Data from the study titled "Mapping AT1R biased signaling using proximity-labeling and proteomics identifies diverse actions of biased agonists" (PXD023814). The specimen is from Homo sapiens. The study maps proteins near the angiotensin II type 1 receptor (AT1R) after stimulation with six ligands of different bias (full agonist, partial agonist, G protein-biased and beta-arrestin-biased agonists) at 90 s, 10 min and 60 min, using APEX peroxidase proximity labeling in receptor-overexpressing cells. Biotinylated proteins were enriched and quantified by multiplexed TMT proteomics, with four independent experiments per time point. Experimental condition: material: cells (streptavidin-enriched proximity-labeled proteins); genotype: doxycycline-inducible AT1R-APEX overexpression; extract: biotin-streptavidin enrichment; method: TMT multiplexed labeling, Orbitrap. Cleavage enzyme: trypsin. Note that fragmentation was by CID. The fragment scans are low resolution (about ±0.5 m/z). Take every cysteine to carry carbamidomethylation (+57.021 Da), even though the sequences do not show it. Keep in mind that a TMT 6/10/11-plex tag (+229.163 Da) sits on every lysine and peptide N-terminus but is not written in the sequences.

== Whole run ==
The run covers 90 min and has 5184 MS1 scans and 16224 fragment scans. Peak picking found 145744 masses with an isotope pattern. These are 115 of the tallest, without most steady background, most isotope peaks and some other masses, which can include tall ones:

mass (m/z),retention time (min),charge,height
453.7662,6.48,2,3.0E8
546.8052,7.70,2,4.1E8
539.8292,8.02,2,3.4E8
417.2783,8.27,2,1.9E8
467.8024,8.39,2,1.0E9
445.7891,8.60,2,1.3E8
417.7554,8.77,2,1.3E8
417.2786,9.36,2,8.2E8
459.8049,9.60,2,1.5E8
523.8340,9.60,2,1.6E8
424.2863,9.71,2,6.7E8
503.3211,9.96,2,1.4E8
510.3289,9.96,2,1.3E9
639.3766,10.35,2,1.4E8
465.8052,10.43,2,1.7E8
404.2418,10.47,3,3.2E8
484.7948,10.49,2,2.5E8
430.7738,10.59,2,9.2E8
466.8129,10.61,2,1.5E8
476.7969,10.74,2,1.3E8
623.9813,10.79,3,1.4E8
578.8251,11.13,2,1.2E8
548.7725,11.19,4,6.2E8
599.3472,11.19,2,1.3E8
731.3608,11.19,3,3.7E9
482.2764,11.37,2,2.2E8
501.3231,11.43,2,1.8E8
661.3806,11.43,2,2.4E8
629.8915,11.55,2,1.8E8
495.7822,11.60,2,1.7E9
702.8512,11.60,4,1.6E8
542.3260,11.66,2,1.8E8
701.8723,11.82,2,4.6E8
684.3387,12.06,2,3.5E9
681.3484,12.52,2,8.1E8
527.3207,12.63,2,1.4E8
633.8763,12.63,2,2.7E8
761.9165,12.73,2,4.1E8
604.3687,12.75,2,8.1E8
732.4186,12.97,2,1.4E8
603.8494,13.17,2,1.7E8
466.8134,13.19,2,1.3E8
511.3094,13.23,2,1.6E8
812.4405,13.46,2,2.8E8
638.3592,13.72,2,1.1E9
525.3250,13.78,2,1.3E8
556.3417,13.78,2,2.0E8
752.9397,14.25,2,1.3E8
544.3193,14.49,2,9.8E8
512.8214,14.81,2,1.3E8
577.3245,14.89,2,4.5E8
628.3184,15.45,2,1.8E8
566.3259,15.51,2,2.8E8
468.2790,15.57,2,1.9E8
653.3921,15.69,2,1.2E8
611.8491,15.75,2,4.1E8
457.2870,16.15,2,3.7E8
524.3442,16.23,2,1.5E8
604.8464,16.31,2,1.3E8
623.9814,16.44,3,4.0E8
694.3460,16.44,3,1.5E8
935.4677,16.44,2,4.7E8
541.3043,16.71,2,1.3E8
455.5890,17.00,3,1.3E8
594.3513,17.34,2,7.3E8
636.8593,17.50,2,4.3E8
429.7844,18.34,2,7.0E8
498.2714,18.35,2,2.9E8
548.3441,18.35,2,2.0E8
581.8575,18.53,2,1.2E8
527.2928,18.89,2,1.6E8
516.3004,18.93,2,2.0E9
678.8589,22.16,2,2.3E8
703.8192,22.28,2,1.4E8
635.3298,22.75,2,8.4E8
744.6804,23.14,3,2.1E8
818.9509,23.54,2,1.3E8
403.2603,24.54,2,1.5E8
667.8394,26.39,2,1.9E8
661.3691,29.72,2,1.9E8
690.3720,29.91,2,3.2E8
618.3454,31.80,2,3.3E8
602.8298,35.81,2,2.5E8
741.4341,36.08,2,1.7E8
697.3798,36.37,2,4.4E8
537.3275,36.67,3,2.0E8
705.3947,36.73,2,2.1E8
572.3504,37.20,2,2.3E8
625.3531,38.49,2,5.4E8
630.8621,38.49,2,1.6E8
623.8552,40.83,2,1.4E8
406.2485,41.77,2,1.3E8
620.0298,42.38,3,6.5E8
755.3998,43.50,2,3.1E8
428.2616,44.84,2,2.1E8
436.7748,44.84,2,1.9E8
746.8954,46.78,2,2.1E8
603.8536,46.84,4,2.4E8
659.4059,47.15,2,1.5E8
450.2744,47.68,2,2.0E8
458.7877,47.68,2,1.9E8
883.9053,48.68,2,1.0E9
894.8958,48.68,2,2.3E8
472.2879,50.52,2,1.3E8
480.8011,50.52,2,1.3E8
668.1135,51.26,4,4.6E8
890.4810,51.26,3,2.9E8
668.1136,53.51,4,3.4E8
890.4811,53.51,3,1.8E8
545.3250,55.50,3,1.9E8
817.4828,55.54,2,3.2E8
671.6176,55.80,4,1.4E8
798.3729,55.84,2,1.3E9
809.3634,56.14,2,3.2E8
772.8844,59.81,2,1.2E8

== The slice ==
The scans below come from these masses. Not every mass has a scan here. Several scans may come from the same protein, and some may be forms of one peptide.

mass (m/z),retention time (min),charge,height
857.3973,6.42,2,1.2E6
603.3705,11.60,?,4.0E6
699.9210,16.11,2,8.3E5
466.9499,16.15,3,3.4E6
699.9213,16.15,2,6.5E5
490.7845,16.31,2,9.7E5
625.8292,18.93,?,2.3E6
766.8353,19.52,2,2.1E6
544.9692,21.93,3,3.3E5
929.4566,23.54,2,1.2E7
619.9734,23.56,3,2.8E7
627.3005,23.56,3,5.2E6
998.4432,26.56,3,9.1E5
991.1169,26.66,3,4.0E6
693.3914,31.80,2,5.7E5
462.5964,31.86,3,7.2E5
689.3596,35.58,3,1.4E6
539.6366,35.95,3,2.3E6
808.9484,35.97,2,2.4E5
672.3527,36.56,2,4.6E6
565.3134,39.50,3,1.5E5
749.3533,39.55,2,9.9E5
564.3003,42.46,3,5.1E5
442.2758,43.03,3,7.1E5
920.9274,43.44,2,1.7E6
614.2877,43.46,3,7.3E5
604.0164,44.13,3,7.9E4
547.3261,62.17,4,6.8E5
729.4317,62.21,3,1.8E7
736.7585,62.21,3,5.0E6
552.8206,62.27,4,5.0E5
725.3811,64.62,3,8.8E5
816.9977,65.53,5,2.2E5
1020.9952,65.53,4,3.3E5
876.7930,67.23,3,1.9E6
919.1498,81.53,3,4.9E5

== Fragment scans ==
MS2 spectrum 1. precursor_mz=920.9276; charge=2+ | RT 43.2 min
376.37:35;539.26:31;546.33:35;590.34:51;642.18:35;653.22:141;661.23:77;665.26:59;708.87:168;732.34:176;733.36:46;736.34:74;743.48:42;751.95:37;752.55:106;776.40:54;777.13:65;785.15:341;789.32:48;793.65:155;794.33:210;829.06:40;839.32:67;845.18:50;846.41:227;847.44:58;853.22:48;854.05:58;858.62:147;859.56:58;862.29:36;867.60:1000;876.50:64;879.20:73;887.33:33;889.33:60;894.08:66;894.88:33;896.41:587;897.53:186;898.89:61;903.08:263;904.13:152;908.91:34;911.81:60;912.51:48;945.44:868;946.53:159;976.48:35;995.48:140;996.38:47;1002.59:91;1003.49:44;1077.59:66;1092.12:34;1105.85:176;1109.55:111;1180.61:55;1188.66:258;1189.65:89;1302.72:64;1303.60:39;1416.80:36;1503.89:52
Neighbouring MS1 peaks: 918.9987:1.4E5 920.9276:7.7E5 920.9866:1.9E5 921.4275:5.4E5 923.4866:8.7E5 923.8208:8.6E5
Rank 1: DMNAANVGWNNSTFA
Conf.: very strong
Identified fragments:
376.37:35 "?";539.26:31 "y5";546.33:35 "?";590.34:51 "b3";642.18:35 "?";653.22:141 "y6";661.23:77 "b4";665.26:59 "?";708.87:168 "?";732.34:176 "b5";733.36:46 "b5 isotope";736.34:74 "?";743.48:42 "?";751.95:37 "?";752.55:106 "?";776.40:54 "?";777.13:65 "?";785.15:341 "?";789.32:48 "?";793.65:155 "?";794.33:210 "?";829.06:40 "?";839.32:67 "y7";845.18:50 "?";846.41:227 "b6";847.44:58 "b6 isotope";853.22:48 "?";854.05:58 "?";858.62:147 "?";859.56:58 "?";862.29:36 "?";867.60:1000 "?";876.50:64 "?";879.20:73 "?";887.33:33 "?";889.33:60 "?";894.08:66 "?";894.88:33 "?";896.41:587 "y8";897.53:186 "y8 isotope";898.89:61 "?";903.08:263 "?";904.13:152 "?";908.91:34 "?";911.81:60 "?";912.51:48 "?";945.44:868 "b7";946.53:159 "b7 isotope";976.48:35 "?";995.48:140 "y9";996.38:47 "y9 isotope";1002.59:91 "b8";1003.49:44 "b8 isotope";1077.59:66 "?";1092.12:34 "?";1105.85:176 "?";1109.55:111 "y10";1180.61:55 "y11";1188.66:258 "b9";1189.65:89 "b9 isotope";1302.72:64 "b10";1303.60:39 "b10 isotope";1416.80:36 "b11";1503.89:52 "?"

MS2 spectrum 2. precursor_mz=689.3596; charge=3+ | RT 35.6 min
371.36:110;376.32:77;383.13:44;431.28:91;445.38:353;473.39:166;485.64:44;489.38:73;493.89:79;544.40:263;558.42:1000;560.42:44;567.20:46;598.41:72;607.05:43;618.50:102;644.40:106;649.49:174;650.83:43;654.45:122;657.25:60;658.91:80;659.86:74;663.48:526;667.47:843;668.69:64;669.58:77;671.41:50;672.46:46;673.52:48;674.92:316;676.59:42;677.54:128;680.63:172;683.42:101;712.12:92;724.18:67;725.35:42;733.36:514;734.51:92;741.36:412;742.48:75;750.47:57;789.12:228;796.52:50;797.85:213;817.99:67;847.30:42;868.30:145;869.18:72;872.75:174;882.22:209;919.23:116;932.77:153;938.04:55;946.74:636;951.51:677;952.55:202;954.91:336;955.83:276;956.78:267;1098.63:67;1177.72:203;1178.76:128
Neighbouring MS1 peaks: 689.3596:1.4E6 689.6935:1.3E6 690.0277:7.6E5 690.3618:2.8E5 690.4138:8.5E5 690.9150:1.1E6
Rank 1: TTWDRPEPLPPGWER
Conf.: very strong
Identified fragments:
371.36:110 "y6++";376.32:77 "?";383.13:44 "?";431.28:91 "?";445.38:353 "b5++ or y11+++";473.39:166 "?";485.64:44 "?";489.38:73 "?";493.89:79 "b6++";544.40:263 "?";558.42:1000 "b7++";560.42:44 "?";567.20:46 "?";598.41:72 "?";607.05:43 "b8++";618.50:102 "b3";644.40:106 "y5";649.49:174 "?";650.83:43 "?";654.45:122 "b9-H2O++";657.25:60 "?";658.91:80 "?";659.86:74 "?";663.48:526 "b9++";667.47:843 "y11++";668.69:64 "?";669.58:77 "?";671.41:50 "?";672.46:46 "?";673.52:48 "?";674.92:316 "?";676.59:42 "?";677.54:128 "?";680.63:172 "?";683.42:101 "prec-H2O+++";712.12:92 "b10++";724.18:67 "?";725.35:42 "?";733.36:514 "b4";734.51:92 "b4 isotope";741.36:412 "y6";742.48:75 "y6 isotope";750.47:57 "?";789.12:228 "b12++";796.52:50 "?";797.85:213 "?";817.99:67 "y13++";847.30:42 "?";868.30:145 "y14++";869.18:72 "?";872.75:174 "?";882.22:209 "b13++";919.23:116 "?";932.77:153 "?";938.04:55 "?";946.74:636 "b14++";951.51:677 "y8";952.55:202 "y8 isotope";954.91:336 "?";955.83:276 "?";956.78:267 "?";1098.63:67 "?";1177.72:203 "y10";1178.76:128 "y10 isotope"

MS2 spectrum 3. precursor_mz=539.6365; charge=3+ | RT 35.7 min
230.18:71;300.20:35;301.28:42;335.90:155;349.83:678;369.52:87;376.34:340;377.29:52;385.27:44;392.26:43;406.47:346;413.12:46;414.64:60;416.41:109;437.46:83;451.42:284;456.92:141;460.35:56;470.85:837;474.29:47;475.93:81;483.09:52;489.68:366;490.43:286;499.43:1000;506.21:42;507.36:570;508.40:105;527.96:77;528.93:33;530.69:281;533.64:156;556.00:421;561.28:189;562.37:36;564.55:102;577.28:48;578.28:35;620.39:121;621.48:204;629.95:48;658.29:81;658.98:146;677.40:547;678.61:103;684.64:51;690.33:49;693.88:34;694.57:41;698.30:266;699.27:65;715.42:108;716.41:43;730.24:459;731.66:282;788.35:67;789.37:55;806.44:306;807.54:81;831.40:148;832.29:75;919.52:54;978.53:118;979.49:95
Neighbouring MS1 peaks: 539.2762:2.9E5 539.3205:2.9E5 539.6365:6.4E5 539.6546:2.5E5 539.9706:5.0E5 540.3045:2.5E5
Rank 1: EMAHLEGLMK
Conf.: very strong
Identified fragments:
230.18:71 "?";300.20:35 "?";301.28:42 "?";335.90:155 "?";349.83:678 "b4++";369.52:87 "?";376.34:340 "y1";377.29:52 "y1 isotope";385.27:44 "?";392.26:43 "?";406.47:346 "b5++";413.12:46 "?";414.64:60 "?";416.41:109 "?";437.46:83 "?";451.42:284 "y6-H2O++";456.92:141 "?";460.35:56 "y6++";470.85:837 "b6++";474.29:47 "?";475.93:81 "?";483.09:52 "?";489.68:366 "?";490.43:286 "b7-H2O++ or b2";499.43:1000 "b7++";506.21:42 "?";507.36:570 "y2";508.40:105 "y2 isotope";527.96:77 "?";528.93:33 "?";530.69:281 "?";533.64:156 "prec-H2O+++";556.00:421 "b8++";561.28:189 "b3";562.37:36 "b3 isotope";564.55:102 "y8++";577.28:48 "?";578.28:35 "?";620.39:121 "y3";621.48:204 "b9++";629.95:48 "y9++";658.29:81 "?";658.98:146 "?";677.40:547 "y4";678.61:103 "?";684.64:51 "?";690.33:49 "?";693.88:34 "?";694.57:41 "?";698.30:266 "b4";699.27:65 "b4 isotope";715.42:108 "?";716.41:43 "?";730.24:459 "?";731.66:282 "?";788.35:67 "?";789.37:55 "?";806.44:306 "y5";807.54:81 "y5 isotope";831.40:148 "?";832.29:75 "?";919.52:54 "y6";978.53:118 "?";979.49:95 "?"

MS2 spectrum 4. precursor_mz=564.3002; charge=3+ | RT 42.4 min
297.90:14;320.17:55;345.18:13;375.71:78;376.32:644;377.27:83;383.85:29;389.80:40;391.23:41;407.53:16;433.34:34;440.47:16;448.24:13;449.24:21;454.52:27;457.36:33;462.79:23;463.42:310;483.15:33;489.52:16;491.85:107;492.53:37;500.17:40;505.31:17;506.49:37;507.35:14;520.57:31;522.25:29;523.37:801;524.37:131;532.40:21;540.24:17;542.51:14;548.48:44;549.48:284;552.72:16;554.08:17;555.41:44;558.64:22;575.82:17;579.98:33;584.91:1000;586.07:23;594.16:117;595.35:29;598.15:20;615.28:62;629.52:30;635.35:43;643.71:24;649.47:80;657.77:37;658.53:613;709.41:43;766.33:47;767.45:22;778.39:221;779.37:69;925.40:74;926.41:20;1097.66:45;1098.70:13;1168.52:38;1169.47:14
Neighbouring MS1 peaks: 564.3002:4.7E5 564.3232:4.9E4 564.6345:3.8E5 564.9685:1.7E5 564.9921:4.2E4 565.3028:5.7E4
Rank 1: QAADYFGDAFK
Conf.: very strong
Identified fragments:
297.90:14 "?";320.17:55 "?";345.18:13 "?";375.71:78 "?";376.32:644 "y1";377.27:83 "y1 isotope";383.85:29 "y5++";389.80:40 "b5++";391.23:41 "?";407.53:16 "?";433.34:34 "?";440.47:16 "?";448.24:13 "?";449.24:21 "?";454.52:27 "?";457.36:33 "y6++";462.79:23 "?";463.42:310 "b6++";483.15:33 "?";489.52:16 "?";491.85:107 "b7++";492.53:37 "?";500.17:40 "b3";505.31:17 "?";506.49:37 "?";507.35:14 "?";520.57:31 "?";522.25:29 "?";523.37:801 "y2";524.37:131 "y2 isotope";532.40:21 "?";540.24:17 "?";542.51:14 "?";548.48:44 "?";549.48:284 "b8++";552.72:16 "?";554.08:17 "?";555.41:44 "?";558.64:22 "?";575.82:17 "?";579.98:33 "?";584.91:1000 "b9++";586.07:23 "?";594.16:117 "y3";595.35:29 "y3 isotope";598.15:20 "?";615.28:62 "b4";629.52:30 "?";635.35:43 "?";643.71:24 "?";649.47:80 "b10-H2O++";657.77:37 "?";658.53:613 "b10++";709.41:43 "y4";766.33:47 "y5";767.45:22 "y5 isotope";778.39:221 "b5";779.37:69 "b5 isotope";925.40:74 "b6";926.41:20 "b6 isotope";1097.66:45 "b8";1098.70:13 "b8 isotope";1168.52:38 "b9";1169.47:14 "b9 isotope"

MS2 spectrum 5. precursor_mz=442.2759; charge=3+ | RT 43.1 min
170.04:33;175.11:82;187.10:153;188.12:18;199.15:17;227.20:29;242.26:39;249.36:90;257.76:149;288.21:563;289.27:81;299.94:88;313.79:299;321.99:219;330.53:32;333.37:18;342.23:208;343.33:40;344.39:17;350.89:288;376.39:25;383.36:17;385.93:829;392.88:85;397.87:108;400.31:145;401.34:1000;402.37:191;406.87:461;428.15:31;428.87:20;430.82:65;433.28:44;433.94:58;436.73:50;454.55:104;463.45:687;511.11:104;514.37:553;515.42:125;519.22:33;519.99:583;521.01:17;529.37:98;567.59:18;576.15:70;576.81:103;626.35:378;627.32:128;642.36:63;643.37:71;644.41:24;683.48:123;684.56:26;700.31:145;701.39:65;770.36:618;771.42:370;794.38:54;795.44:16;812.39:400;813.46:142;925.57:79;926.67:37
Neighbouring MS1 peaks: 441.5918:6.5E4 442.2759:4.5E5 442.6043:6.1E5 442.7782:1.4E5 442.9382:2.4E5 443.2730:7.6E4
Rank 1: GLIENPALLR
Conf.: very strong
Identified fragments:
170.04:33 "?";175.11:82 "y1";187.10:153 "?";188.12:18 "?";199.15:17 "?";227.20:29 "?";242.26:39 "?";249.36:90 "?";257.76:149 "?";288.21:563 "y2";289.27:81 "?";299.94:88 "?";313.79:299 "?";321.99:219 "?";330.53:32 "?";333.37:18 "?";342.23:208 "y6++";343.33:40 "?";344.39:17 "?";350.89:288 "?";376.39:25 "?";383.36:17 "?";385.93:829 "?";392.88:85 "?";397.87:108 "y7-H2O++";400.31:145 "b2";401.34:1000 "y3";402.37:191 "y3 isotope";406.87:461 "y7++";428.15:31 "?";428.87:20 "?";430.82:65 "?";433.28:44 "?";433.94:58 "?";436.73:50 "?";454.55:104 "?";463.45:687 "y8++";511.11:104 "?";514.37:553 "?";515.42:125 "?";519.22:33 "?";519.99:583 "y9++";521.01:17 "?";529.37:98 "?";567.59:18 "?";576.15:70 "?";576.81:103 "?";626.35:378 "?";627.32:128 "?";642.36:63 "b4";643.37:71 "?";644.41:24 "?";683.48:123 "y6";684.56:26 "y6 isotope";700.31:145 "?";701.39:65 "?";770.36:618 "?";771.42:370 "?";794.38:54 "?";795.44:16 "?";812.39:400 "y7";813.46:142 "y7 isotope";925.57:79 "y8";926.67:37 "y8 isotope"

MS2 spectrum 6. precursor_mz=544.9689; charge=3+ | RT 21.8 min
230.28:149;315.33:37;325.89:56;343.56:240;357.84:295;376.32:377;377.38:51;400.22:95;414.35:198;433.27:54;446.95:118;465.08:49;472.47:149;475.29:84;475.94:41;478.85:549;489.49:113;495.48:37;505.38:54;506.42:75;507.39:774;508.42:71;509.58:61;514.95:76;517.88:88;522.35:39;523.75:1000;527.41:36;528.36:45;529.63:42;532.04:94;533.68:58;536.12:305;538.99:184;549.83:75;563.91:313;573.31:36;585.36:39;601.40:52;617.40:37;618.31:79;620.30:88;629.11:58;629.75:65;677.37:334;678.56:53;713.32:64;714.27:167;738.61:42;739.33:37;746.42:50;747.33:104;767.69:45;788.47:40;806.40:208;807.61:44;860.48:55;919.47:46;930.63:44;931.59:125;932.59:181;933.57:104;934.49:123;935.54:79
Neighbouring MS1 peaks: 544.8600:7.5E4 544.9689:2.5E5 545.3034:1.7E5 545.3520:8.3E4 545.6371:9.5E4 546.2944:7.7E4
Relative to scan 3, this peptide measures about 16.00 Da heavier. Recurring here: scan 3's y1, y4, y5 and y6. Shifted by that mass, divided by the ion's charge: that scan's b4 to 714.27, b4++ to 357.84, b5++ to 414.35, b6++ to 478.85, b8++ to 563.91.
Rank 1: EM[Oxidation]AHLEGLMK
Conf.: very strong
Identified fragments:
230.28:149 "?";315.33:37 "?";325.89:56 "?";343.56:240 "?";357.84:295 "b4++";376.32:377 "y1";377.38:51 "y1 isotope";400.22:95 "?";414.35:198 "b5++";433.27:54 "?";446.95:118 "?";465.08:49 "?";472.47:149 "?";475.29:84 "?";475.94:41 "?";478.85:549 "b6++";489.49:113 "?";495.48:37 "?";505.38:54 "?";506.42:75 "?";507.39:774 "b7++ or y2";508.42:71 "?";509.58:61 "?";514.95:76 "?";517.88:88 "?";522.35:39 "?";523.75:1000 "?";527.41:36 "?";528.36:45 "?";529.63:42 "?";532.04:94 "?";533.68:58 "?";536.12:305 "?";538.99:184 "prec-H2O+++";549.83:75 "?";563.91:313 "b8++";573.31:36 "?";585.36:39 "?";601.40:52 "?";617.40:37 "?";618.31:79 "?";620.30:88 "y3 or b9-H2O++";629.11:58 "?";629.75:65 "?";677.37:334 "y4";678.56:53 "y4 isotope";713.32:64 "?";714.27:167 "b4";738.61:42 "?";739.33:37 "?";746.42:50 "?";747.33:104 "?";767.69:45 "?";788.47:40 "?";806.40:208 "y5";807.61:44 "?";860.48:55 "?";919.47:46 "y6";930.63:44 "?";931.59:125 "?";932.59:181 "?";933.57:104 "?";934.49:123 "?";935.54:79 "?"

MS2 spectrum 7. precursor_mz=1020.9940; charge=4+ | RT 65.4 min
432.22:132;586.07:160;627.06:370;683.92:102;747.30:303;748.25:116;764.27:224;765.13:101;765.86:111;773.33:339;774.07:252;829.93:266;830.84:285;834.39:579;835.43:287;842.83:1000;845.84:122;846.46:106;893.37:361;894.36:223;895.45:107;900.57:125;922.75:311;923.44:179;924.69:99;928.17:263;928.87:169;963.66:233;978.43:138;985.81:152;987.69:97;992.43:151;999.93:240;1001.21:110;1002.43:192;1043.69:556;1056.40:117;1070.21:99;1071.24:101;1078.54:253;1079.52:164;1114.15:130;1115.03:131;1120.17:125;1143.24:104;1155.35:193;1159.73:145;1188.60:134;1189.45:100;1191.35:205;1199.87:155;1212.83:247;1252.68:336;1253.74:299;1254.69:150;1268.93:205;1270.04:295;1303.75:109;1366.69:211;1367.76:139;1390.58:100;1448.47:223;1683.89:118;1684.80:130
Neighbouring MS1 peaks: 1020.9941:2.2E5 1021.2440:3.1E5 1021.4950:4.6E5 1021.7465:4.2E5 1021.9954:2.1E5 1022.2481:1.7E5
Rank 1: IADAFSPASVDNQLNAQLAAGNPGYNPYVECQDSVR
Conf.: strong
Identified fragments:
432.22:132 "?";586.07:160 "?";627.06:370 "y10++";683.92:102 "y11++";747.30:303 "b5";748.25:116 "b5 isotope";764.27:224 "y6";765.13:101 "y6 isotope";765.86:111 "?";773.33:339 "b13++";774.07:252 "?";829.93:266 "?";830.84:285 "?";834.39:579 "b6";835.43:287 "b6 isotope";842.83:1000 "y14++";845.84:122 "?";846.46:106 "?";893.37:361 "y7";894.36:223 "y7 isotope";895.45:107 "?";900.57:125 "?";922.75:311 "b16++";923.44:179 "?";924.69:99 "?";928.17:263 "y16++";928.87:169 "?";963.66:233 "y17++";978.43:138 "?";985.81:152 "?";987.69:97 "?";992.43:151 "y8";999.93:240 "?";1001.21:110 "?";1002.43:192 "b8";1043.69:556 "?";1056.40:117 "?";1070.21:99 "?";1071.24:101 "?";1078.54:253 "b19++";1079.52:164 "?";1114.15:130 "b20++";1115.03:131 "?";1120.17:125 "?";1143.24:104 "?";1155.35:193 "y9 or y21++";1159.73:145 "?";1188.60:134 "b10";1189.45:100 "b10 isotope";1191.35:205 "?";1199.87:155 "b22++";1212.83:247 "?";1252.68:336 "y10";1253.74:299 "y10 isotope";1254.69:150 "?";1268.93:205 "y23++";1270.04:295 "?";1303.75:109 "b11";1366.69:211 "y11";1367.76:139 "y11 isotope";1390.58:100 "?";1448.47:223 "?";1683.89:118 "y14";1684.80:130 "y14 isotope"

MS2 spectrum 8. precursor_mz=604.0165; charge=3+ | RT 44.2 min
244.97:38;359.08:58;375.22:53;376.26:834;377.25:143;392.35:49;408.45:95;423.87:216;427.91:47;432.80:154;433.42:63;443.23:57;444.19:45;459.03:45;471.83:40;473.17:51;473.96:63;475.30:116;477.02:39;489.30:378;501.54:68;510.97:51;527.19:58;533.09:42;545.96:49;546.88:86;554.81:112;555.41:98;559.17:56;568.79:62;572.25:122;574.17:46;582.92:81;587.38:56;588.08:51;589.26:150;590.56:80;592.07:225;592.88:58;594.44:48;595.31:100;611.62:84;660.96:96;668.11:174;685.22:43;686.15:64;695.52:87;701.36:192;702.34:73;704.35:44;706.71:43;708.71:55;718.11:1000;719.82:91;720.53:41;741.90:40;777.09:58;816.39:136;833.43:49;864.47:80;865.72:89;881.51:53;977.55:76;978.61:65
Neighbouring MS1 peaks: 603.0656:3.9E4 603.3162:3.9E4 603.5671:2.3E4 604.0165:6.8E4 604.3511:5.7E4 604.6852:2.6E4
Rank 1: TLGVTYLDENVK
Conf.: very strong
Identified fragments:
244.97:38 "?";359.08:58 "?";375.22:53 "?";376.26:834 "y1";377.25:143 "y1 isotope";392.35:49 "?";408.45:95 "?";423.87:216 "b6-H2O++";427.91:47 "?";432.80:154 "b6++";433.42:63 "?";443.23:57 "?";444.19:45 "?";459.03:45 "?";471.83:40 "?";473.17:51 "?";473.96:63 "?";475.30:116 "y2";477.02:39 "?";489.30:378 "b7++";501.54:68 "?";510.97:51 "?";527.19:58 "?";533.09:42 "?";545.96:49 "?";546.88:86 "?";554.81:112 "?";555.41:98 "y7++";559.17:56 "?";568.79:62 "?";572.25:122 "y3-NH3 or a4";574.17:46 "?";582.92:81 "?";587.38:56 "?";588.08:51 "?";589.26:150 "y3";590.56:80 "?";592.07:225 "?";592.88:58 "?";594.44:48 "?";595.31:100 "?";611.62:84 "b9++";660.96:96 "?";668.11:174 "?";685.22:43 "?";686.15:64 "?";695.52:87 "?";701.36:192 "b5";702.34:73 "b5 isotope";704.35:44 "?";706.71:43 "?";708.71:55 "?";718.11:1000 "b11++";719.82:91 "?";720.53:41 "?";741.90:40 "?";777.09:58 "?";816.39:136 "y5-NH3";833.43:49 "y5";864.47:80 "b6";865.72:89 "?";881.51:53 "?";977.55:76 "b7";978.61:65 "?"

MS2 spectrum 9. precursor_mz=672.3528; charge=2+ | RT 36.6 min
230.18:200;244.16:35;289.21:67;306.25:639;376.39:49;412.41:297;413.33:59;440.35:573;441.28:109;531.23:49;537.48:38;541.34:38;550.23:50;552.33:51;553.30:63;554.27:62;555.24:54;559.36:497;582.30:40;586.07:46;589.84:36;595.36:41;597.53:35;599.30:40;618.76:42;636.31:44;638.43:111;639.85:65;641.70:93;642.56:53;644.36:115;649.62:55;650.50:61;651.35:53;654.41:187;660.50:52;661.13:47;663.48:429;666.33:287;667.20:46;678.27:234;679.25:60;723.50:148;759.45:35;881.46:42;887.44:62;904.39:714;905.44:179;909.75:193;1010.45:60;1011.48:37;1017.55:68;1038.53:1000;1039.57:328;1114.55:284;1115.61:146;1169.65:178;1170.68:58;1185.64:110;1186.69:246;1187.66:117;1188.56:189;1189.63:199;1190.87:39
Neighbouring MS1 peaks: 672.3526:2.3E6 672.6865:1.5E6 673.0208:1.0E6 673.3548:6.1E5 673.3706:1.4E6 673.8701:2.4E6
Rank 1: PLPEGWEMR
Conf.: very strong
Identified fragments:
230.18:200 "?";244.16:35 "?";289.21:67 "y2-NH3";306.25:639 "y2";376.39:49 "?";412.41:297 "a2";413.33:59 "?";440.35:573 "b2";441.28:109 "b2 isotope";531.23:49 "?";537.48:38 "b3";541.34:38 "?";550.23:50 "?";552.33:51 "?";553.30:63 "?";554.27:62 "?";555.24:54 "?";559.36:497 "?";582.30:40 "?";586.07:46 "?";589.84:36 "?";595.36:41 "?";597.53:35 "?";599.30:40 "?";618.76:42 "?";636.31:44 "?";638.43:111 "a4";639.85:65 "?";641.70:93 "?";642.56:53 "?";644.36:115 "?";649.62:55 "?";650.50:61 "?";651.35:53 "?";654.41:187 "?";660.50:52 "?";661.13:47 "?";663.48:429 "prec-H2O++";666.33:287 "b4";667.20:46 "b4 isotope";678.27:234 "y5";679.25:60 "y5 isotope";723.50:148 "b5";759.45:35 "?";881.46:42 "?";887.44:62 "y7-NH3";904.39:714 "y7";905.44:179 "y7 isotope";909.75:193 "?";1010.45:60 "?";1011.48:37 "?";1017.55:68 "y8";1038.53:1000 "b7";1039.57:328 "b7 isotope";1114.55:284 "?";1115.61:146 "?";1169.65:178 "b8";1170.68:58 "b8 isotope";1185.64:110 "?";1186.69:246 "?";1187.66:117 "?";1188.56:189 "?";1189.63:199 "?";1190.87:39 "?"

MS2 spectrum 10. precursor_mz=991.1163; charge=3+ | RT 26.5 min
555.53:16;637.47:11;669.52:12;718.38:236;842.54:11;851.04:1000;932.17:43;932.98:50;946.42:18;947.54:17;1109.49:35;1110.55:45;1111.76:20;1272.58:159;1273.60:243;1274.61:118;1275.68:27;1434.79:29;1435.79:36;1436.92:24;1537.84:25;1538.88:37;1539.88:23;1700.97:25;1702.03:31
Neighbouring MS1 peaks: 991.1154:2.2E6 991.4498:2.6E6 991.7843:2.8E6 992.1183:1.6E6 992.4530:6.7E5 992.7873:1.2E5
Rank 1: EEEEEAYYPPAPPPYSETDSQASR
Conf.: weak
Identified fragments:
555.53:16 "?";637.47:11 "?";669.52:12 "?";718.38:236 "?";842.54:11 "?";851.04:1000 "?";932.17:43 "y17++";932.98:50 "?";946.42:18 "b6";947.54:17 "?";1109.49:35 "b7";1110.55:45 "?";1111.76:20 "?";1272.58:159 "b8";1273.60:243 "?";1274.61:118 "?";1275.68:27 "?";1434.79:29 "y13";1435.79:36 "?";1436.92:24 "?";1537.84:25 "b11";1538.88:37 "?";1539.88:23 "?";1700.97:25 "?";1702.03:31 "?"

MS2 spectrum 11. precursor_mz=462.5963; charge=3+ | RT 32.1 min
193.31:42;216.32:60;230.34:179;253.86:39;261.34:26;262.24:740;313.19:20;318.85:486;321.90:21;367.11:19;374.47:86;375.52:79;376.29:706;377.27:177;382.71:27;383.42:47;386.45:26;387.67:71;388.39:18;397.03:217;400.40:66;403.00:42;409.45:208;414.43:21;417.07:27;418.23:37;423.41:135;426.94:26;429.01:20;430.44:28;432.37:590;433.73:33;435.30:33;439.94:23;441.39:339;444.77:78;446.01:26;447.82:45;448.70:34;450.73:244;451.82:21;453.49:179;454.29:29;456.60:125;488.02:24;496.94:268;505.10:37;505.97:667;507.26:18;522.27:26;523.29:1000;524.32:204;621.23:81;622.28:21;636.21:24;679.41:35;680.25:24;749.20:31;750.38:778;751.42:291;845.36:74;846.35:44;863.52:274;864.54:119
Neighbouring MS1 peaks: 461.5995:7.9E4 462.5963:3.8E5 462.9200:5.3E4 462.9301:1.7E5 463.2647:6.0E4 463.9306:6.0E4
Rank 1: YLDELM[Oxidation]K
Conf.: strong
Identified fragments:
193.31:42 "?";216.32:60 "?";230.34:179 "?";253.86:39 "?";261.34:26 "?";262.24:740 "y2++";313.19:20 "?";318.85:486 "y3++";321.90:21 "?";367.11:19 "?";374.47:86 "?";375.52:79 "?";376.29:706 "y1";377.27:177 "y1 isotope";382.71:27 "?";383.42:47 "?";386.45:26 "?";387.67:71 "?";388.39:18 "?";397.03:217 "?";400.40:66 "?";403.00:42 "?";409.45:208 "?";414.43:21 "?";417.07:27 "?";418.23:37 "?";423.41:135 "b5-H2O++";426.94:26 "?";429.01:20 "?";430.44:28 "?";432.37:590 "b5++";433.73:33 "?";435.30:33 "?";439.94:23 "?";441.39:339 "?";444.77:78 "?";446.01:26 "?";447.82:45 "?";448.70:34 "?";450.73:244 "?";451.82:21 "?";453.49:179 "?";454.29:29 "?";456.60:125 "prec-H2O+++";488.02:24 "?";496.94:268 "?";505.10:37 "?";505.97:667 "b6++";507.26:18 "?";522.27:26 "?";523.29:1000 "y2";524.32:204 "y2 isotope";621.23:81 "b3";622.28:21 "b3 isotope";636.21:24 "?";679.41:35 "?";680.25:24 "?";749.20:31 "?";750.38:778 "b4";751.42:291 "b4 isotope";845.36:74 "?";846.35:44 "?";863.52:274 "b5";864.54:119 "b5 isotope"

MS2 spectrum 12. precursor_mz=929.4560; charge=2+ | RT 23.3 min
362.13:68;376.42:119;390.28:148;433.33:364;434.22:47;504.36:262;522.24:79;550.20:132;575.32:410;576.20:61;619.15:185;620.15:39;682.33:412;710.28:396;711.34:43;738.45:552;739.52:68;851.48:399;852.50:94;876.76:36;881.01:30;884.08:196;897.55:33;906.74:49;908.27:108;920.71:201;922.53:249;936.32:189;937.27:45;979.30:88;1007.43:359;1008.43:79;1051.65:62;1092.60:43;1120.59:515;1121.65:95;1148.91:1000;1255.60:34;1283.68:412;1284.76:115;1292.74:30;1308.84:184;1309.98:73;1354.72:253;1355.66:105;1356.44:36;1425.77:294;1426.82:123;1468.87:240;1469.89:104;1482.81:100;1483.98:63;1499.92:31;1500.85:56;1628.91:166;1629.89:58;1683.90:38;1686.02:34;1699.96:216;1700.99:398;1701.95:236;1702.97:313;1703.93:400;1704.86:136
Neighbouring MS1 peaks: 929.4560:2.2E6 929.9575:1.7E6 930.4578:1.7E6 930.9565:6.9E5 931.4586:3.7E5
Rank 1: CCCPEALYAAGK
Conf.: very strong
Identified fragments:
362.13:68 "a1";376.42:119 "y1";390.28:148 "b1";433.33:364 "y2";434.22:47 "y2 isotope";504.36:262 "y3";522.24:79 "a2";550.20:132 "b2";575.32:410 "y4";576.20:61 "y4 isotope";619.15:185 "?";620.15:39 "?";682.33:412 "a3";710.28:396 "b3";711.34:43 "b3 isotope";738.45:552 "y5";739.52:68 "y5 isotope";851.48:399 "y6";852.50:94 "y6 isotope";876.76:36 "?";881.01:30 "?";884.08:196 "?";897.55:33 "?";906.74:49 "?";908.27:108 "a5";920.71:201 "prec-H2O++";922.53:249 "y7";936.32:189 "b5";937.27:45 "b5 isotope";979.30:88 "?";1007.43:359 "b6";1008.43:79 "b6 isotope";1051.65:62 "y8";1092.60:43 "a7";1120.59:515 "b7";1121.65:95 "b7 isotope";1148.91:1000 "y9";1255.60:34 "a8";1283.68:412 "b8";1284.76:115 "b8 isotope";1292.74:30 "?";1308.84:184 "y10";1309.98:73 "y10 isotope";1354.72:253 "b9";1355.66:105 "b9 isotope";1356.44:36 "?";1425.77:294 "b10";1426.82:123 "b10 isotope";1468.87:240 "y11";1469.89:104 "y11 isotope";1482.81:100 "b11";1483.98:63 "b11 isotope";1499.92:31 "?";1500.85:56 "?";1628.91:166 "?";1629.89:58 "?";1683.90:38 "?";1686.02:34 "?";1699.96:216 "?";1700.99:398 "?";1701.95:236 "?";1702.97:313 "?";1703.93:400 "?";1704.86:136 "?"

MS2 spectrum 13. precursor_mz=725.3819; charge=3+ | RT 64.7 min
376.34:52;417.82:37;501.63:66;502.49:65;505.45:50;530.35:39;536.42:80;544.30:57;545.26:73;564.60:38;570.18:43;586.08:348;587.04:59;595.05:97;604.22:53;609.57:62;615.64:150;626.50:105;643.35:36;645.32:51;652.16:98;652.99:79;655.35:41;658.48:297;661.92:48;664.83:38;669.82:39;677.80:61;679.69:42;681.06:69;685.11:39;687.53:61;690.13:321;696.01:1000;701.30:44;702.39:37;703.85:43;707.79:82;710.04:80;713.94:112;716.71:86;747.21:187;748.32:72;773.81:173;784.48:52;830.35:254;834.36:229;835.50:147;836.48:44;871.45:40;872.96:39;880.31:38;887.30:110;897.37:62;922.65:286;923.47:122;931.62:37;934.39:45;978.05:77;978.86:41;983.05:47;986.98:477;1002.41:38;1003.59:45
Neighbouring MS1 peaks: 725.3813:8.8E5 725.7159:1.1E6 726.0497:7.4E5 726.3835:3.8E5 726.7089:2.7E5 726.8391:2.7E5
Relative to scan 7, the neutral mass is about 1906.82 Da lighter. Recurring here: scan 7's b5, b6, b8, b13++ and b16++.
Rank 1: IADAFSPASVDNQLNAQLA
Conf.: strong
Identified fragments:
376.34:52 "?";417.82:37 "?";501.63:66 "?";502.49:65 "?";505.45:50 "?";530.35:39 "?";536.42:80 "?";544.30:57 "?";545.26:73 "?";564.60:38 "?";570.18:43 "?";586.08:348 "b10-H2O++";587.04:59 "?";595.05:97 "b10++";604.22:53 "?";609.57:62 "?";615.64:150 "?";626.50:105 "?";643.35:36 "?";645.32:51 "?";652.16:98 "b11++";652.99:79 "?";655.35:41 "?";658.48:297 "?";661.92:48 "?";664.83:38 "?";669.82:39 "?";677.80:61 "?";679.69:42 "?";681.06:69 "?";685.11:39 "?";687.53:61 "?";690.13:321 "?";696.01:1000 "?";701.30:44 "?";702.39:37 "?";703.85:43 "?";707.79:82 "?";710.04:80 "?";713.94:112 "?";716.71:86 "?";747.21:187 "b5";748.32:72 "b5 isotope";773.81:173 "b13++";784.48:52 "?";830.35:254 "b14++";834.36:229 "b6";835.50:147 "b6 isotope";836.48:44 "?";871.45:40 "y8";872.96:39 "?";880.31:38 "?";887.30:110 "b15++";897.37:62 "?";922.65:286 "b16++";923.47:122 "?";931.62:37 "?";934.39:45 "?";978.05:77 "?";978.86:41 "?";983.05:47 "?";986.98:477 "b17++";1002.41:38 "b8";1003.59:45 "?"

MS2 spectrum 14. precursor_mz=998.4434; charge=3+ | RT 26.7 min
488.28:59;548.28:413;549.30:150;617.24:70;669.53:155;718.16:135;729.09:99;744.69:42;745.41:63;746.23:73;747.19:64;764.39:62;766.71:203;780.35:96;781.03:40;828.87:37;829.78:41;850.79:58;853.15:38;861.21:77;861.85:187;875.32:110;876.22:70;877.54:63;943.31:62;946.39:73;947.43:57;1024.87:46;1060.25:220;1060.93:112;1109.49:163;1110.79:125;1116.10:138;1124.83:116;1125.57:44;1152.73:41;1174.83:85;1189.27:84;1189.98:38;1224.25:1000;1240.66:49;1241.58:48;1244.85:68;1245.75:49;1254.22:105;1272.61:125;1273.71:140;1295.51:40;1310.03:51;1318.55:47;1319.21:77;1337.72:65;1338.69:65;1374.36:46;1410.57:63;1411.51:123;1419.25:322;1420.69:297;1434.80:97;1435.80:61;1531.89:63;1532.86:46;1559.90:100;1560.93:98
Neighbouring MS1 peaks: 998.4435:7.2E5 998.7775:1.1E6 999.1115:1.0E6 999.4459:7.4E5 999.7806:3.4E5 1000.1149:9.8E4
Rank 1: no peptide assigned

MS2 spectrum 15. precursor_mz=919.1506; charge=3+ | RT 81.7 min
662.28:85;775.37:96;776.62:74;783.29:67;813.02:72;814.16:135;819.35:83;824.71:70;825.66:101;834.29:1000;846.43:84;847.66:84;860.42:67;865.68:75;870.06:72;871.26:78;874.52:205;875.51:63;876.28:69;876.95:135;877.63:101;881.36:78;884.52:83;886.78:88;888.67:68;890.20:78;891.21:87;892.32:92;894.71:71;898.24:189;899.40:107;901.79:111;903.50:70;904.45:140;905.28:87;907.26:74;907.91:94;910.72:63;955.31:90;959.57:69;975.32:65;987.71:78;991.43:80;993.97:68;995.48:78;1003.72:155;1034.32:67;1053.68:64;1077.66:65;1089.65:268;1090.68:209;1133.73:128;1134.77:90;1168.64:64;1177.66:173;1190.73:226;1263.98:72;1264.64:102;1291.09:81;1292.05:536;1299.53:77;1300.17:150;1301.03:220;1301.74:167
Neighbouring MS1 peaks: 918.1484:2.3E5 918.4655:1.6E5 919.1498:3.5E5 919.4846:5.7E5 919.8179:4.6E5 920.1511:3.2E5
Rank 1: FLTALAQDGVINEEALSVTELDR plus a sodium ion in place of a proton (+21.982 Da), site not determined
Conf.: weak
Identified fragments:
662.28:85 "b4";775.37:96 "b5";776.62:74 "?";783.29:67 "?";813.02:72 "?";814.16:135 "?";819.35:83 "y7";824.71:70 "?";825.66:101 "?";834.29:1000 "y15++";846.43:84 "b6";847.66:84 "?";860.42:67 "?";865.68:75 "?";870.06:72 "?";871.26:78 "?";874.52:205 "?";875.51:63 "?";876.28:69 "?";876.95:135 "b14++";877.63:101 "?";881.36:78 "?";884.52:83 "?";886.78:88 "?";888.67:68 "?";890.20:78 "?";891.21:87 "?";892.32:92 "?";894.71:71 "?";898.24:189 "?";899.40:107 "?";901.79:111 "?";903.50:70 "?";904.45:140 "?";905.28:87 "?";907.26:74 "?";907.91:94 "?";910.72:63 "?";955.31:90 "?";959.57:69 "?";975.32:65 "?";987.71:78 "?";991.43:80 "y18++";993.97:68 "?";995.48:78 "?";1003.72:155 "y9 or b17-H2O++";1034.32:67 "?";1053.68:64 "?";1077.66:65 "?";1089.65:268 "b8";1090.68:209 "b8 isotope";1133.73:128 "y21++";1134.77:90 "?";1168.64:64 "?";1177.66:173 "?";1190.73:226 "?";1263.98:72 "?";1264.64:102 "?";1291.09:81 "b22++";1292.05:536 "?";1299.53:77 "?";1300.17:150 "?";1301.03:220 "?";1301.74:167 "?"

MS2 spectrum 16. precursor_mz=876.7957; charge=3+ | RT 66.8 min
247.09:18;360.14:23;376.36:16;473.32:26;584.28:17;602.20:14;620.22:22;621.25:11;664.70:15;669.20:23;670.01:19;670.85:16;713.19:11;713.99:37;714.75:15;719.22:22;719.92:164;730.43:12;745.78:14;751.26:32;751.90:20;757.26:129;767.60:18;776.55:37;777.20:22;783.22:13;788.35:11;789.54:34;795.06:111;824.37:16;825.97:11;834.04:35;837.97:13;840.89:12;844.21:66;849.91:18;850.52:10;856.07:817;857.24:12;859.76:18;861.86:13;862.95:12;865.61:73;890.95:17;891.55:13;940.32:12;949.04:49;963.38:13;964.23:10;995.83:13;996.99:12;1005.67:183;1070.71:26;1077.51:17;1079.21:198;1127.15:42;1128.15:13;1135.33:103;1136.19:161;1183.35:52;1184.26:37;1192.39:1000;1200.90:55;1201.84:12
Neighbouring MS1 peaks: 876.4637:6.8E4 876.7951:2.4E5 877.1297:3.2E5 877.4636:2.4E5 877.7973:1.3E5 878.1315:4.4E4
Rank 1: unassigned

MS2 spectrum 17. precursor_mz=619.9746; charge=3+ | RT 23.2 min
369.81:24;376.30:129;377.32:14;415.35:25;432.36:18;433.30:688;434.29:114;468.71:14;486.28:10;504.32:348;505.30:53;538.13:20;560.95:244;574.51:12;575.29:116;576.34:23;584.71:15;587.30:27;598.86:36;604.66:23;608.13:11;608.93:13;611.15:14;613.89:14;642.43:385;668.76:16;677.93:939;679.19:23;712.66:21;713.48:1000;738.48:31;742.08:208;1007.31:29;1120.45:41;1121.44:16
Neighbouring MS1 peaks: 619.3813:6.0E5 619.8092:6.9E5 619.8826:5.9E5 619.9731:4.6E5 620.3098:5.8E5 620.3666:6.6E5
The same neutral mass as scan 12, in a different charge state and at about the same time. Shared peaks include scan 12's b6, b7, y1, y2, y3 and y5.
Rank 1: CCCPEALYAAGK
Conf.: very strong
Identified fragments:
369.81:24 "y5++";376.30:129 "y1";377.32:14 "y1 isotope";415.35:25 "y2-H2O";432.36:18 "?";433.30:688 "y2";434.29:114 "y2 isotope";468.71:14 "?";486.28:10 "?";504.32:348 "y3";505.30:53 "y3 isotope";538.13:20 "?";560.95:244 "b7++";574.51:12 "?";575.29:116 "y4 or y9++";576.34:23 "?";584.71:15 "?";587.30:27 "?";598.86:36 "?";604.66:23 "?";608.13:11 "?";608.93:13 "?";611.15:14 "?";613.89:14 "?";642.43:385 "b8++";668.76:16 "?";677.93:939 "b9++";679.19:23 "?";712.66:21 "?";713.48:1000 "b10++";738.48:31 "y5";742.08:208 "b11++";1007.31:29 "b6";1120.45:41 "b7";1121.44:16 "b7 isotope"

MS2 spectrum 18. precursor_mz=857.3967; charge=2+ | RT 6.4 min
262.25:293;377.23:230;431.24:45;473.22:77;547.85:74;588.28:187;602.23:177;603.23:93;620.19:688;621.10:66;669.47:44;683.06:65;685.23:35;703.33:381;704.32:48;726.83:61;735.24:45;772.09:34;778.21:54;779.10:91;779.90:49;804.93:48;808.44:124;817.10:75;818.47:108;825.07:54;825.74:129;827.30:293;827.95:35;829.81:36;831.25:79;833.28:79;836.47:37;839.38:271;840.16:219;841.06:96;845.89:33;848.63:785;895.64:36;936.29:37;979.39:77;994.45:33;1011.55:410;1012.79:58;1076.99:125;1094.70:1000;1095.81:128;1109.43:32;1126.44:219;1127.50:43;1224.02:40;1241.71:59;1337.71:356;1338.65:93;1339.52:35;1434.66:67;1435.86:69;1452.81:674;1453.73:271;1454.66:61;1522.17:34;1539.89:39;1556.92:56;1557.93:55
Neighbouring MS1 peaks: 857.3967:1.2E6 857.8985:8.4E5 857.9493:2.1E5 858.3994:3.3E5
Rank 1: SRDDLYDQDDSR
Conf.: very strong
Identified fragments:
262.25:293 "y2";377.23:230 "y3";431.24:45 "?";473.22:77 "b2";547.85:74 "?";588.28:187 "b3";602.23:177 "y5-H2O";603.23:93 "y5-H2O isotope";620.19:688 "y5";621.10:66 "y5 isotope";669.47:44 "?";683.06:65 "?";685.23:35 "b4-H2O";703.33:381 "b4";704.32:48 "b4 isotope";726.83:61 "?";735.24:45 "y6";772.09:34 "?";778.21:54 "?";779.10:91 "?";779.90:49 "?";804.93:48 "?";808.44:124 "?";817.10:75 "?";818.47:108 "?";825.07:54 "?";825.74:129 "?";827.30:293 "?";827.95:35 "?";829.81:36 "?";831.25:79 "?";833.28:79 "?";836.47:37 "?";839.38:271 "?";840.16:219 "?";841.06:96 "?";845.89:33 "?";848.63:785 "prec-H2O++";895.64:36 "?";936.29:37 "?";979.39:77 "b6";994.45:33 "y8-NH3";1011.55:410 "y8";1012.79:58 "?";1076.99:125 "?";1094.70:1000 "b7";1095.81:128 "b7 isotope";1109.43:32 "y9-NH3";1126.44:219 "y9";1127.50:43 "y9 isotope";1224.02:40 "?";1241.71:59 "y10";1337.71:356 "b9";1338.65:93 "b9 isotope";1339.52:35 "?";1434.66:67 "b10-H2O";1435.86:69 "b10-NH3";1452.81:674 "b10";1453.73:271 "b10 isotope";1454.66:61 "?";1522.17:34 "?";1539.89:39 "b11";1556.92:56 "?";1557.93:55 "?"

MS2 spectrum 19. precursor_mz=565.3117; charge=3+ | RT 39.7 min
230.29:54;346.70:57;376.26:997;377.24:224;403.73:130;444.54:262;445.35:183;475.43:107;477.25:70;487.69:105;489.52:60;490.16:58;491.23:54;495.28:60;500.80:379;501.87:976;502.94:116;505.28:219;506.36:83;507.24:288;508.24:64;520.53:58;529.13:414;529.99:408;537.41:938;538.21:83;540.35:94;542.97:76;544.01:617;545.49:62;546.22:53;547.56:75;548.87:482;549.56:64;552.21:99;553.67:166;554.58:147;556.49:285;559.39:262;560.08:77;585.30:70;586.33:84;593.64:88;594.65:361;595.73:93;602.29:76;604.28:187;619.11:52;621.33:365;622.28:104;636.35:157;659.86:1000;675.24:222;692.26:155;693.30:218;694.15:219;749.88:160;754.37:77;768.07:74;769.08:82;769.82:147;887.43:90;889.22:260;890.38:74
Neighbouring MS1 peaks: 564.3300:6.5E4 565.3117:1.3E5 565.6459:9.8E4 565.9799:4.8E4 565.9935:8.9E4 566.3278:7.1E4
Rank 1: NSLSEEIANMK
Conf.: very strong
Identified fragments:
230.29:54 "?";346.70:57 "y4++";376.26:997 "y1";377.24:224 "y1 isotope";403.73:130 "y5++";444.54:262 "?";445.35:183 "?";475.43:107 "?";477.25:70 "?";487.69:105 "?";489.52:60 "?";490.16:58 "y2-NH3";491.23:54 "?";495.28:60 "?";500.80:379 "?";501.87:976 "b7++";502.94:116 "?";505.28:219 "?";506.36:83 "?";507.24:288 "y2";508.24:64 "y2 isotope";520.53:58 "?";529.13:414 "?";529.99:408 "?";537.41:938 "b8++";538.21:83 "?";540.35:94 "?";542.97:76 "?";544.01:617 "?";545.49:62 "?";546.22:53 "?";547.56:75 "?";548.87:482 "?";549.56:64 "?";552.21:99 "?";553.67:166 "?";554.58:147 "?";556.49:285 "?";559.39:262 "prec-H2O+++";560.08:77 "?";585.30:70 "b9-H2O++";586.33:84 "?";593.64:88 "?";594.65:361 "b9++";595.73:93 "?";602.29:76 "?";604.28:187 "y3-NH3";619.11:52 "?";621.33:365 "y3";622.28:104 "y3 isotope";636.35:157 "?";659.86:1000 "b10++";675.24:222 "?";692.26:155 "y4";693.30:218 "?";694.15:219 "?";749.88:160 "?";754.37:77 "?";768.07:74 "?";769.08:82 "?";769.82:147 "?";887.43:90 "?";889.22:260 "?";890.38:74 "?"

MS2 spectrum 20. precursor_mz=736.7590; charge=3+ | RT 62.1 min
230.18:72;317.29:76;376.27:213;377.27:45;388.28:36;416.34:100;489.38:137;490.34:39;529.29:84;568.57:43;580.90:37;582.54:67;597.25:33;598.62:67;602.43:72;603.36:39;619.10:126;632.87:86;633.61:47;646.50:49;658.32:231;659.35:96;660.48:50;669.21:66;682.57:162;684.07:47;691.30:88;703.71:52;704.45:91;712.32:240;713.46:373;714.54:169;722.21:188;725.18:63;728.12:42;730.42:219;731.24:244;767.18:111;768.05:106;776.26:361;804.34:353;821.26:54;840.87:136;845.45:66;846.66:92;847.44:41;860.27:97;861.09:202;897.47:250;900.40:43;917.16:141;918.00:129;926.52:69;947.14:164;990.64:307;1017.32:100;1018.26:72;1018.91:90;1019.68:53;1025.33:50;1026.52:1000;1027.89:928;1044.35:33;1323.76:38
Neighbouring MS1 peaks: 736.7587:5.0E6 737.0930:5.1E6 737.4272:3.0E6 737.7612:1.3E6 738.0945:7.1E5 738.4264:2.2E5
Rank 1: SVIEQGGIQTVDQLIK and a sodium ion in place of a proton (+21.982 Da), position not fixed by the fragments
Conf.: strong
Identified fragments:
230.18:72 "?";317.29:76 "b1";376.27:213 "y1";377.27:45 "y1 isotope";388.28:36 "a2";416.34:100 "b2";489.38:137 "y2";490.34:39 "y2 isotope";529.29:84 "b3";568.57:43 "?";580.90:37 "?";582.54:67 "?";597.25:33 "?";598.62:67 "y8++";602.43:72 "y3";603.36:39 "?";619.10:126 "?";632.87:86 "?";633.61:47 "?";646.50:49 "?";658.32:231 "b4";659.35:96 "b4 isotope";660.48:50 "?";669.21:66 "?";682.57:162 "?";684.07:47 "?";691.30:88 "?";703.71:52 "?";704.45:91 "?";712.32:240 "y11++ or y4-H2O";713.46:373 "y4-NH3";714.54:169 "y4-NH3 isotope";722.21:188 "?";725.18:63 "?";728.12:42 "?";730.42:219 "y4";731.24:244 "?";767.18:111 "?";768.05:106 "?";776.26:361 "y12++";804.34:353 "b13++";821.26:54 "?";840.87:136 "y13++";845.45:66 "?";846.66:92 "?";847.44:41 "?";860.27:97 "b14++";861.09:202 "?";897.47:250 "y14++";900.40:43 "b7";917.16:141 "b15++";918.00:129 "?";926.52:69 "?";947.14:164 "?";990.64:307 "?";1017.32:100 "?";1018.26:72 "?";1018.91:90 "?";1019.68:53 "?";1025.33:50 "?";1026.52:1000 "?";1027.89:928 "?";1044.35:33 "?";1323.76:38 "b11-H2O"

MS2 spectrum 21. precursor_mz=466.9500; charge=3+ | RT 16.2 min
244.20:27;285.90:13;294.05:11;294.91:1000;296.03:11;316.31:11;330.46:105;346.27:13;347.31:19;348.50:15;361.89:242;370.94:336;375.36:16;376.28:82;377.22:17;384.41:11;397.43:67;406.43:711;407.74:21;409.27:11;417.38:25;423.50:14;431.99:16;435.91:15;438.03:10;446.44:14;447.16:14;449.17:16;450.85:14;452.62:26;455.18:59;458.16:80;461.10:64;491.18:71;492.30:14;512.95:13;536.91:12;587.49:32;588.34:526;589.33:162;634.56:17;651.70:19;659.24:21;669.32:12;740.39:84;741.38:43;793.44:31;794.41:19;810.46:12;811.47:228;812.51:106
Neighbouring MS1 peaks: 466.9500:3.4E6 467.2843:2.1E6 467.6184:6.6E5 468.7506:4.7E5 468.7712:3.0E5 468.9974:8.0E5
Rank 1: QLPTAAPDK
Conf.: very strong
Identified fragments:
244.20:27 "?";285.90:13 "?";294.05:11 "?";294.91:1000 "y3++";296.03:11 "?";316.31:11 "?";330.46:105 "y4++";346.27:13 "?";347.31:19 "?";348.50:15 "?";361.89:242 "b5-H2O++";370.94:336 "b5++";375.36:16 "?";376.28:82 "y1";377.22:17 "y1 isotope";384.41:11 "?";397.43:67 "b6-H2O++";406.43:711 "b6++";407.74:21 "?";409.27:11 "?";417.38:25 "?";423.50:14 "?";431.99:16 "?";435.91:15 "?";438.03:10 "?";446.44:14 "?";447.16:14 "?";449.17:16 "?";450.85:14 "?";452.62:26 "?";455.18:59 "?";458.16:80 "?";461.10:64 "prec-H2O+++";491.18:71 "y2";492.30:14 "y2 isotope";512.95:13 "?";536.91:12 "?";587.49:32 "?";588.34:526 "y3";589.33:162 "y3 isotope";634.56:17 "?";651.70:19 "?";659.24:21 "y4";669.32:12 "?";740.39:84 "b5";741.38:43 "b5 isotope";793.44:31 "b6-H2O";794.41:19 "b6-H2O isotope";810.46:12 "?";811.47:228 "b6";812.51:106 "b6 isotope"

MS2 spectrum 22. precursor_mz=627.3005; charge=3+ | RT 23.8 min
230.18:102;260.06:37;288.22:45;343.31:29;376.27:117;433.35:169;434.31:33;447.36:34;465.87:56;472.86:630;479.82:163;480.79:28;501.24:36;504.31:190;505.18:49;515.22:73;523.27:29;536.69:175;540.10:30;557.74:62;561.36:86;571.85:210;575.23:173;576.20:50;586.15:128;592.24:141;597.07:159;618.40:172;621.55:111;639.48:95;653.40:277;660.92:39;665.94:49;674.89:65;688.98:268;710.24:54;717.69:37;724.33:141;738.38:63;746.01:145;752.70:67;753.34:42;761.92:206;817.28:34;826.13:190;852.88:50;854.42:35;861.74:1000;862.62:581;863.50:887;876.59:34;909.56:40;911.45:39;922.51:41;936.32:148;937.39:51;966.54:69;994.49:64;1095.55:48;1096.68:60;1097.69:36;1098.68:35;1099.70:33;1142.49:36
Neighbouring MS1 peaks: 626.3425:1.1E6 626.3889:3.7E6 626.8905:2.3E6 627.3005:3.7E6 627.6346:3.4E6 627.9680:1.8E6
Rank 1: CCCPEALYAAGK with a sodium ion in place of a proton (+21.982 Da); the site is not settled
Conf.: weak
Identified fragments:
230.18:102 "?";260.06:37 "?";288.22:45 "y4++";343.31:29 "?";376.27:117 "y1";433.35:169 "y2";434.31:33 "y2 isotope";447.36:34 "?";465.87:56 "?";472.86:630 "?";479.82:163 "b5++";480.79:28 "?";501.24:36 "?";504.31:190 "y3";505.18:49 "y3 isotope";515.22:73 "b6++";523.27:29 "?";536.69:175 "?";540.10:30 "?";557.74:62 "?";561.36:86 "?";571.85:210 "b7++";575.23:173 "y4";576.20:50 "y4 isotope";586.15:128 "y9++";592.24:141 "?";597.07:159 "?";618.40:172 "?";621.55:111 "prec-H2O+++";639.48:95 "?";653.40:277 "b8++";660.92:39 "?";665.94:49 "y10++";674.89:65 "?";688.98:268 "b9++";710.24:54 "b3";717.69:37 "?";724.33:141 "b10++";738.38:63 "y5";746.01:145 "y11++";752.70:67 "?";753.34:42 "?";761.92:206 "?";817.28:34 "?";826.13:190 "?";852.88:50 "?";854.42:35 "?";861.74:1000 "?";862.62:581 "?";863.50:887 "?";876.59:34 "?";909.56:40 "?";911.45:39 "?";922.51:41 "y7";936.32:148 "?";937.39:51 "?";966.54:69 "?";994.49:64 "?";1095.55:48 "?";1096.68:60 "?";1097.69:36 "?";1098.68:35 "?";1099.70:33 "?";1142.49:36 "b7"

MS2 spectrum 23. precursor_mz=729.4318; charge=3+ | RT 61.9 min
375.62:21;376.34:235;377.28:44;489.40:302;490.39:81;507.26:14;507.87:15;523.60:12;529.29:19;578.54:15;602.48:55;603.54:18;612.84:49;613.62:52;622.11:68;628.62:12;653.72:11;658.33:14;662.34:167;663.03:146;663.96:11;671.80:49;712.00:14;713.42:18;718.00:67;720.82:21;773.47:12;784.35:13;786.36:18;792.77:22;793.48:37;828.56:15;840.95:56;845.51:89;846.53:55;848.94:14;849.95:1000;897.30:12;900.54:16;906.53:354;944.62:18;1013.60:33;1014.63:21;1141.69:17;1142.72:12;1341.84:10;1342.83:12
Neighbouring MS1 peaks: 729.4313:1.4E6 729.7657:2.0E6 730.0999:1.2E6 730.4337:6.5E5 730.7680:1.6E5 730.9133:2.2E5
Compared with scan 20, this peptide measures about 21.98 Da lighter. Recurring here: that scan's y1, y2 and y3.
Rank 1: SVIEQGGIQTVDQLIK
Conf.: very strong
Identified fragments:
375.62:21 "?";376.34:235 "y1";377.28:44 "y1 isotope";489.40:302 "y2";490.39:81 "y2 isotope";507.26:14 "?";507.87:15 "?";523.60:12 "?";529.29:19 "?";578.54:15 "?";602.48:55 "y3";603.54:18 "y3 isotope";612.84:49 "b10-H2O++";613.62:52 "?";622.11:68 "b10++";628.62:12 "?";653.72:11 "?";658.33:14 "?";662.34:167 "b11-H2O++";663.03:146 "?";663.96:11 "?";671.80:49 "?";712.00:14 "?";713.42:18 "?";718.00:67 "?";720.82:21 "?";773.47:12 "?";784.35:13 "?";786.36:18 "?";792.77:22 "?";793.48:37 "?";828.56:15 "?";840.95:56 "?";845.51:89 "y5";846.53:55 "y5 isotope";848.94:14 "?";849.95:1000 "b14++";897.30:12 "?";900.54:16 "?";906.53:354 "?";944.62:18 "?";1013.60:33 "b8";1014.63:21 "b8 isotope";1141.69:17 "b9";1142.72:12 "b9 isotope";1341.84:10 "?";1342.83:12 "?"

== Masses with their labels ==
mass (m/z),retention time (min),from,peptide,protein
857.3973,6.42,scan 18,SRDDLYDQDDSR,LSR
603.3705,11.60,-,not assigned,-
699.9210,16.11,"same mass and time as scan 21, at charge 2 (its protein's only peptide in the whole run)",QLPTAAPDK,ARPP19 (rests on one peptide)
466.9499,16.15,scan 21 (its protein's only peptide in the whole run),QLPTAAPDK,ARPP19 (rests on one peptide)
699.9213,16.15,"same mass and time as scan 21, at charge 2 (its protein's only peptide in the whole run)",QLPTAAPDK,ARPP19 (rests on one peptide)
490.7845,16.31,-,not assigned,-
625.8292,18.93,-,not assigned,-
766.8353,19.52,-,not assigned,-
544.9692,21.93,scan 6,EM[Oxidation]AHLEGLMK,NEO1
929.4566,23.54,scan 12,CCCPEALYAAGK,LSR
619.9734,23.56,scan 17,CCCPEALYAAGK,LSR
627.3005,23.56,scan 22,CCCPEALYAAGK with a sodium ion in place of a proton (+21.982 Da) (unlocalised) (only a guess),"LSR, if the peptide is right"
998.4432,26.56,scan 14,not assigned,-
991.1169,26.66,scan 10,EEEEEAYYPPAPPPYSETDSQASR (uncertain),"LSR, if the peptide is right"
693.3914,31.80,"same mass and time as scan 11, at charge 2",YLDELM[Oxidation]K,IQGAP1
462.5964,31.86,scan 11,YLDELM[Oxidation]K,IQGAP1
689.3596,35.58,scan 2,TTWDRPEPLPPGWER,ITCH
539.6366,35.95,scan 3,EMAHLEGLMK,NEO1
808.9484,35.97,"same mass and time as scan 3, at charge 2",EMAHLEGLMK,NEO1
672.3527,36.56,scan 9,PLPEGWEMR,ITCH
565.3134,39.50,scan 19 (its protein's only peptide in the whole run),NSLSEEIANMK,PPFIA3 (rests on one peptide)
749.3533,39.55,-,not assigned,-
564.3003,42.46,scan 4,QAADYFGDAFK,PDCD6IP
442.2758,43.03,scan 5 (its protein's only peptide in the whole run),GLIENPALLR,NDUFB4 (rests on one peptide)
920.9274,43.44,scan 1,DMNAANVGWNNSTFA,MIF
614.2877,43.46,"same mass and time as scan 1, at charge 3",DMNAANVGWNNSTFA,MIF
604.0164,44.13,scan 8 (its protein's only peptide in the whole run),TLGVTYLDENVK,SLCO4A1 (rests on one peptide)
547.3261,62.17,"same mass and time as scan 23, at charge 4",SVIEQGGIQTVDQLIK,PDCD6IP
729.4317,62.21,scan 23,SVIEQGGIQTVDQLIK,PDCD6IP
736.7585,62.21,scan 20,"SVIEQGGIQTVDQLIK and a sodium ion in place of a proton (+21.982 Da), position not fixed by the fragments",PDCD6IP
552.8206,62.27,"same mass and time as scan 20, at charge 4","SVIEQGGIQTVDQLIK, carrying a sodium ion in place of a proton (+21.982 Da) at an undetermined site",PDCD6IP
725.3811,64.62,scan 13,IADAFSPASVDNQLNAQLA,LSR
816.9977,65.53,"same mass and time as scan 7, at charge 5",IADAFSPASVDNQLNAQLAAGNPGYNPYVECQDSVR,LSR
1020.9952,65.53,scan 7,IADAFSPASVDNQLNAQLAAGNPGYNPYVECQDSVR,LSR
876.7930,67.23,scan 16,not assigned,-
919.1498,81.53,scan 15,FLTALAQDGVINEEALSVTELDR with a sodium ion in place of a proton (+21.982 Da); the site is not settled (only a guess),"PDCD6IP, if the peptide is right"

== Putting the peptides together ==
- Scans 2 and 9: 2 peptides of E3 ubiquitin-protein ligase Itchy homolog (ITCH, Q96J02). These scans cover residues 352-366 and 479-487 of its 903 residues.
- Scans 4, 20 and 23: 2 peptides of Programmed cell death 6-interacting protein (PDCD6IP, Q8WUM4). These scans cover residues 219-229 and 423-438 of its 868 residues. Scan 15 may belong here too.
- Scans 7, 12, 13, 17 and 18: 4 peptides of Lipolysis-stimulated lipoprotein receptor (LSR, Q86X29). These scans cover residues 136-171, 302-313 and 530-541 of its 649 residues. Scans 10 and 22 may belong here too.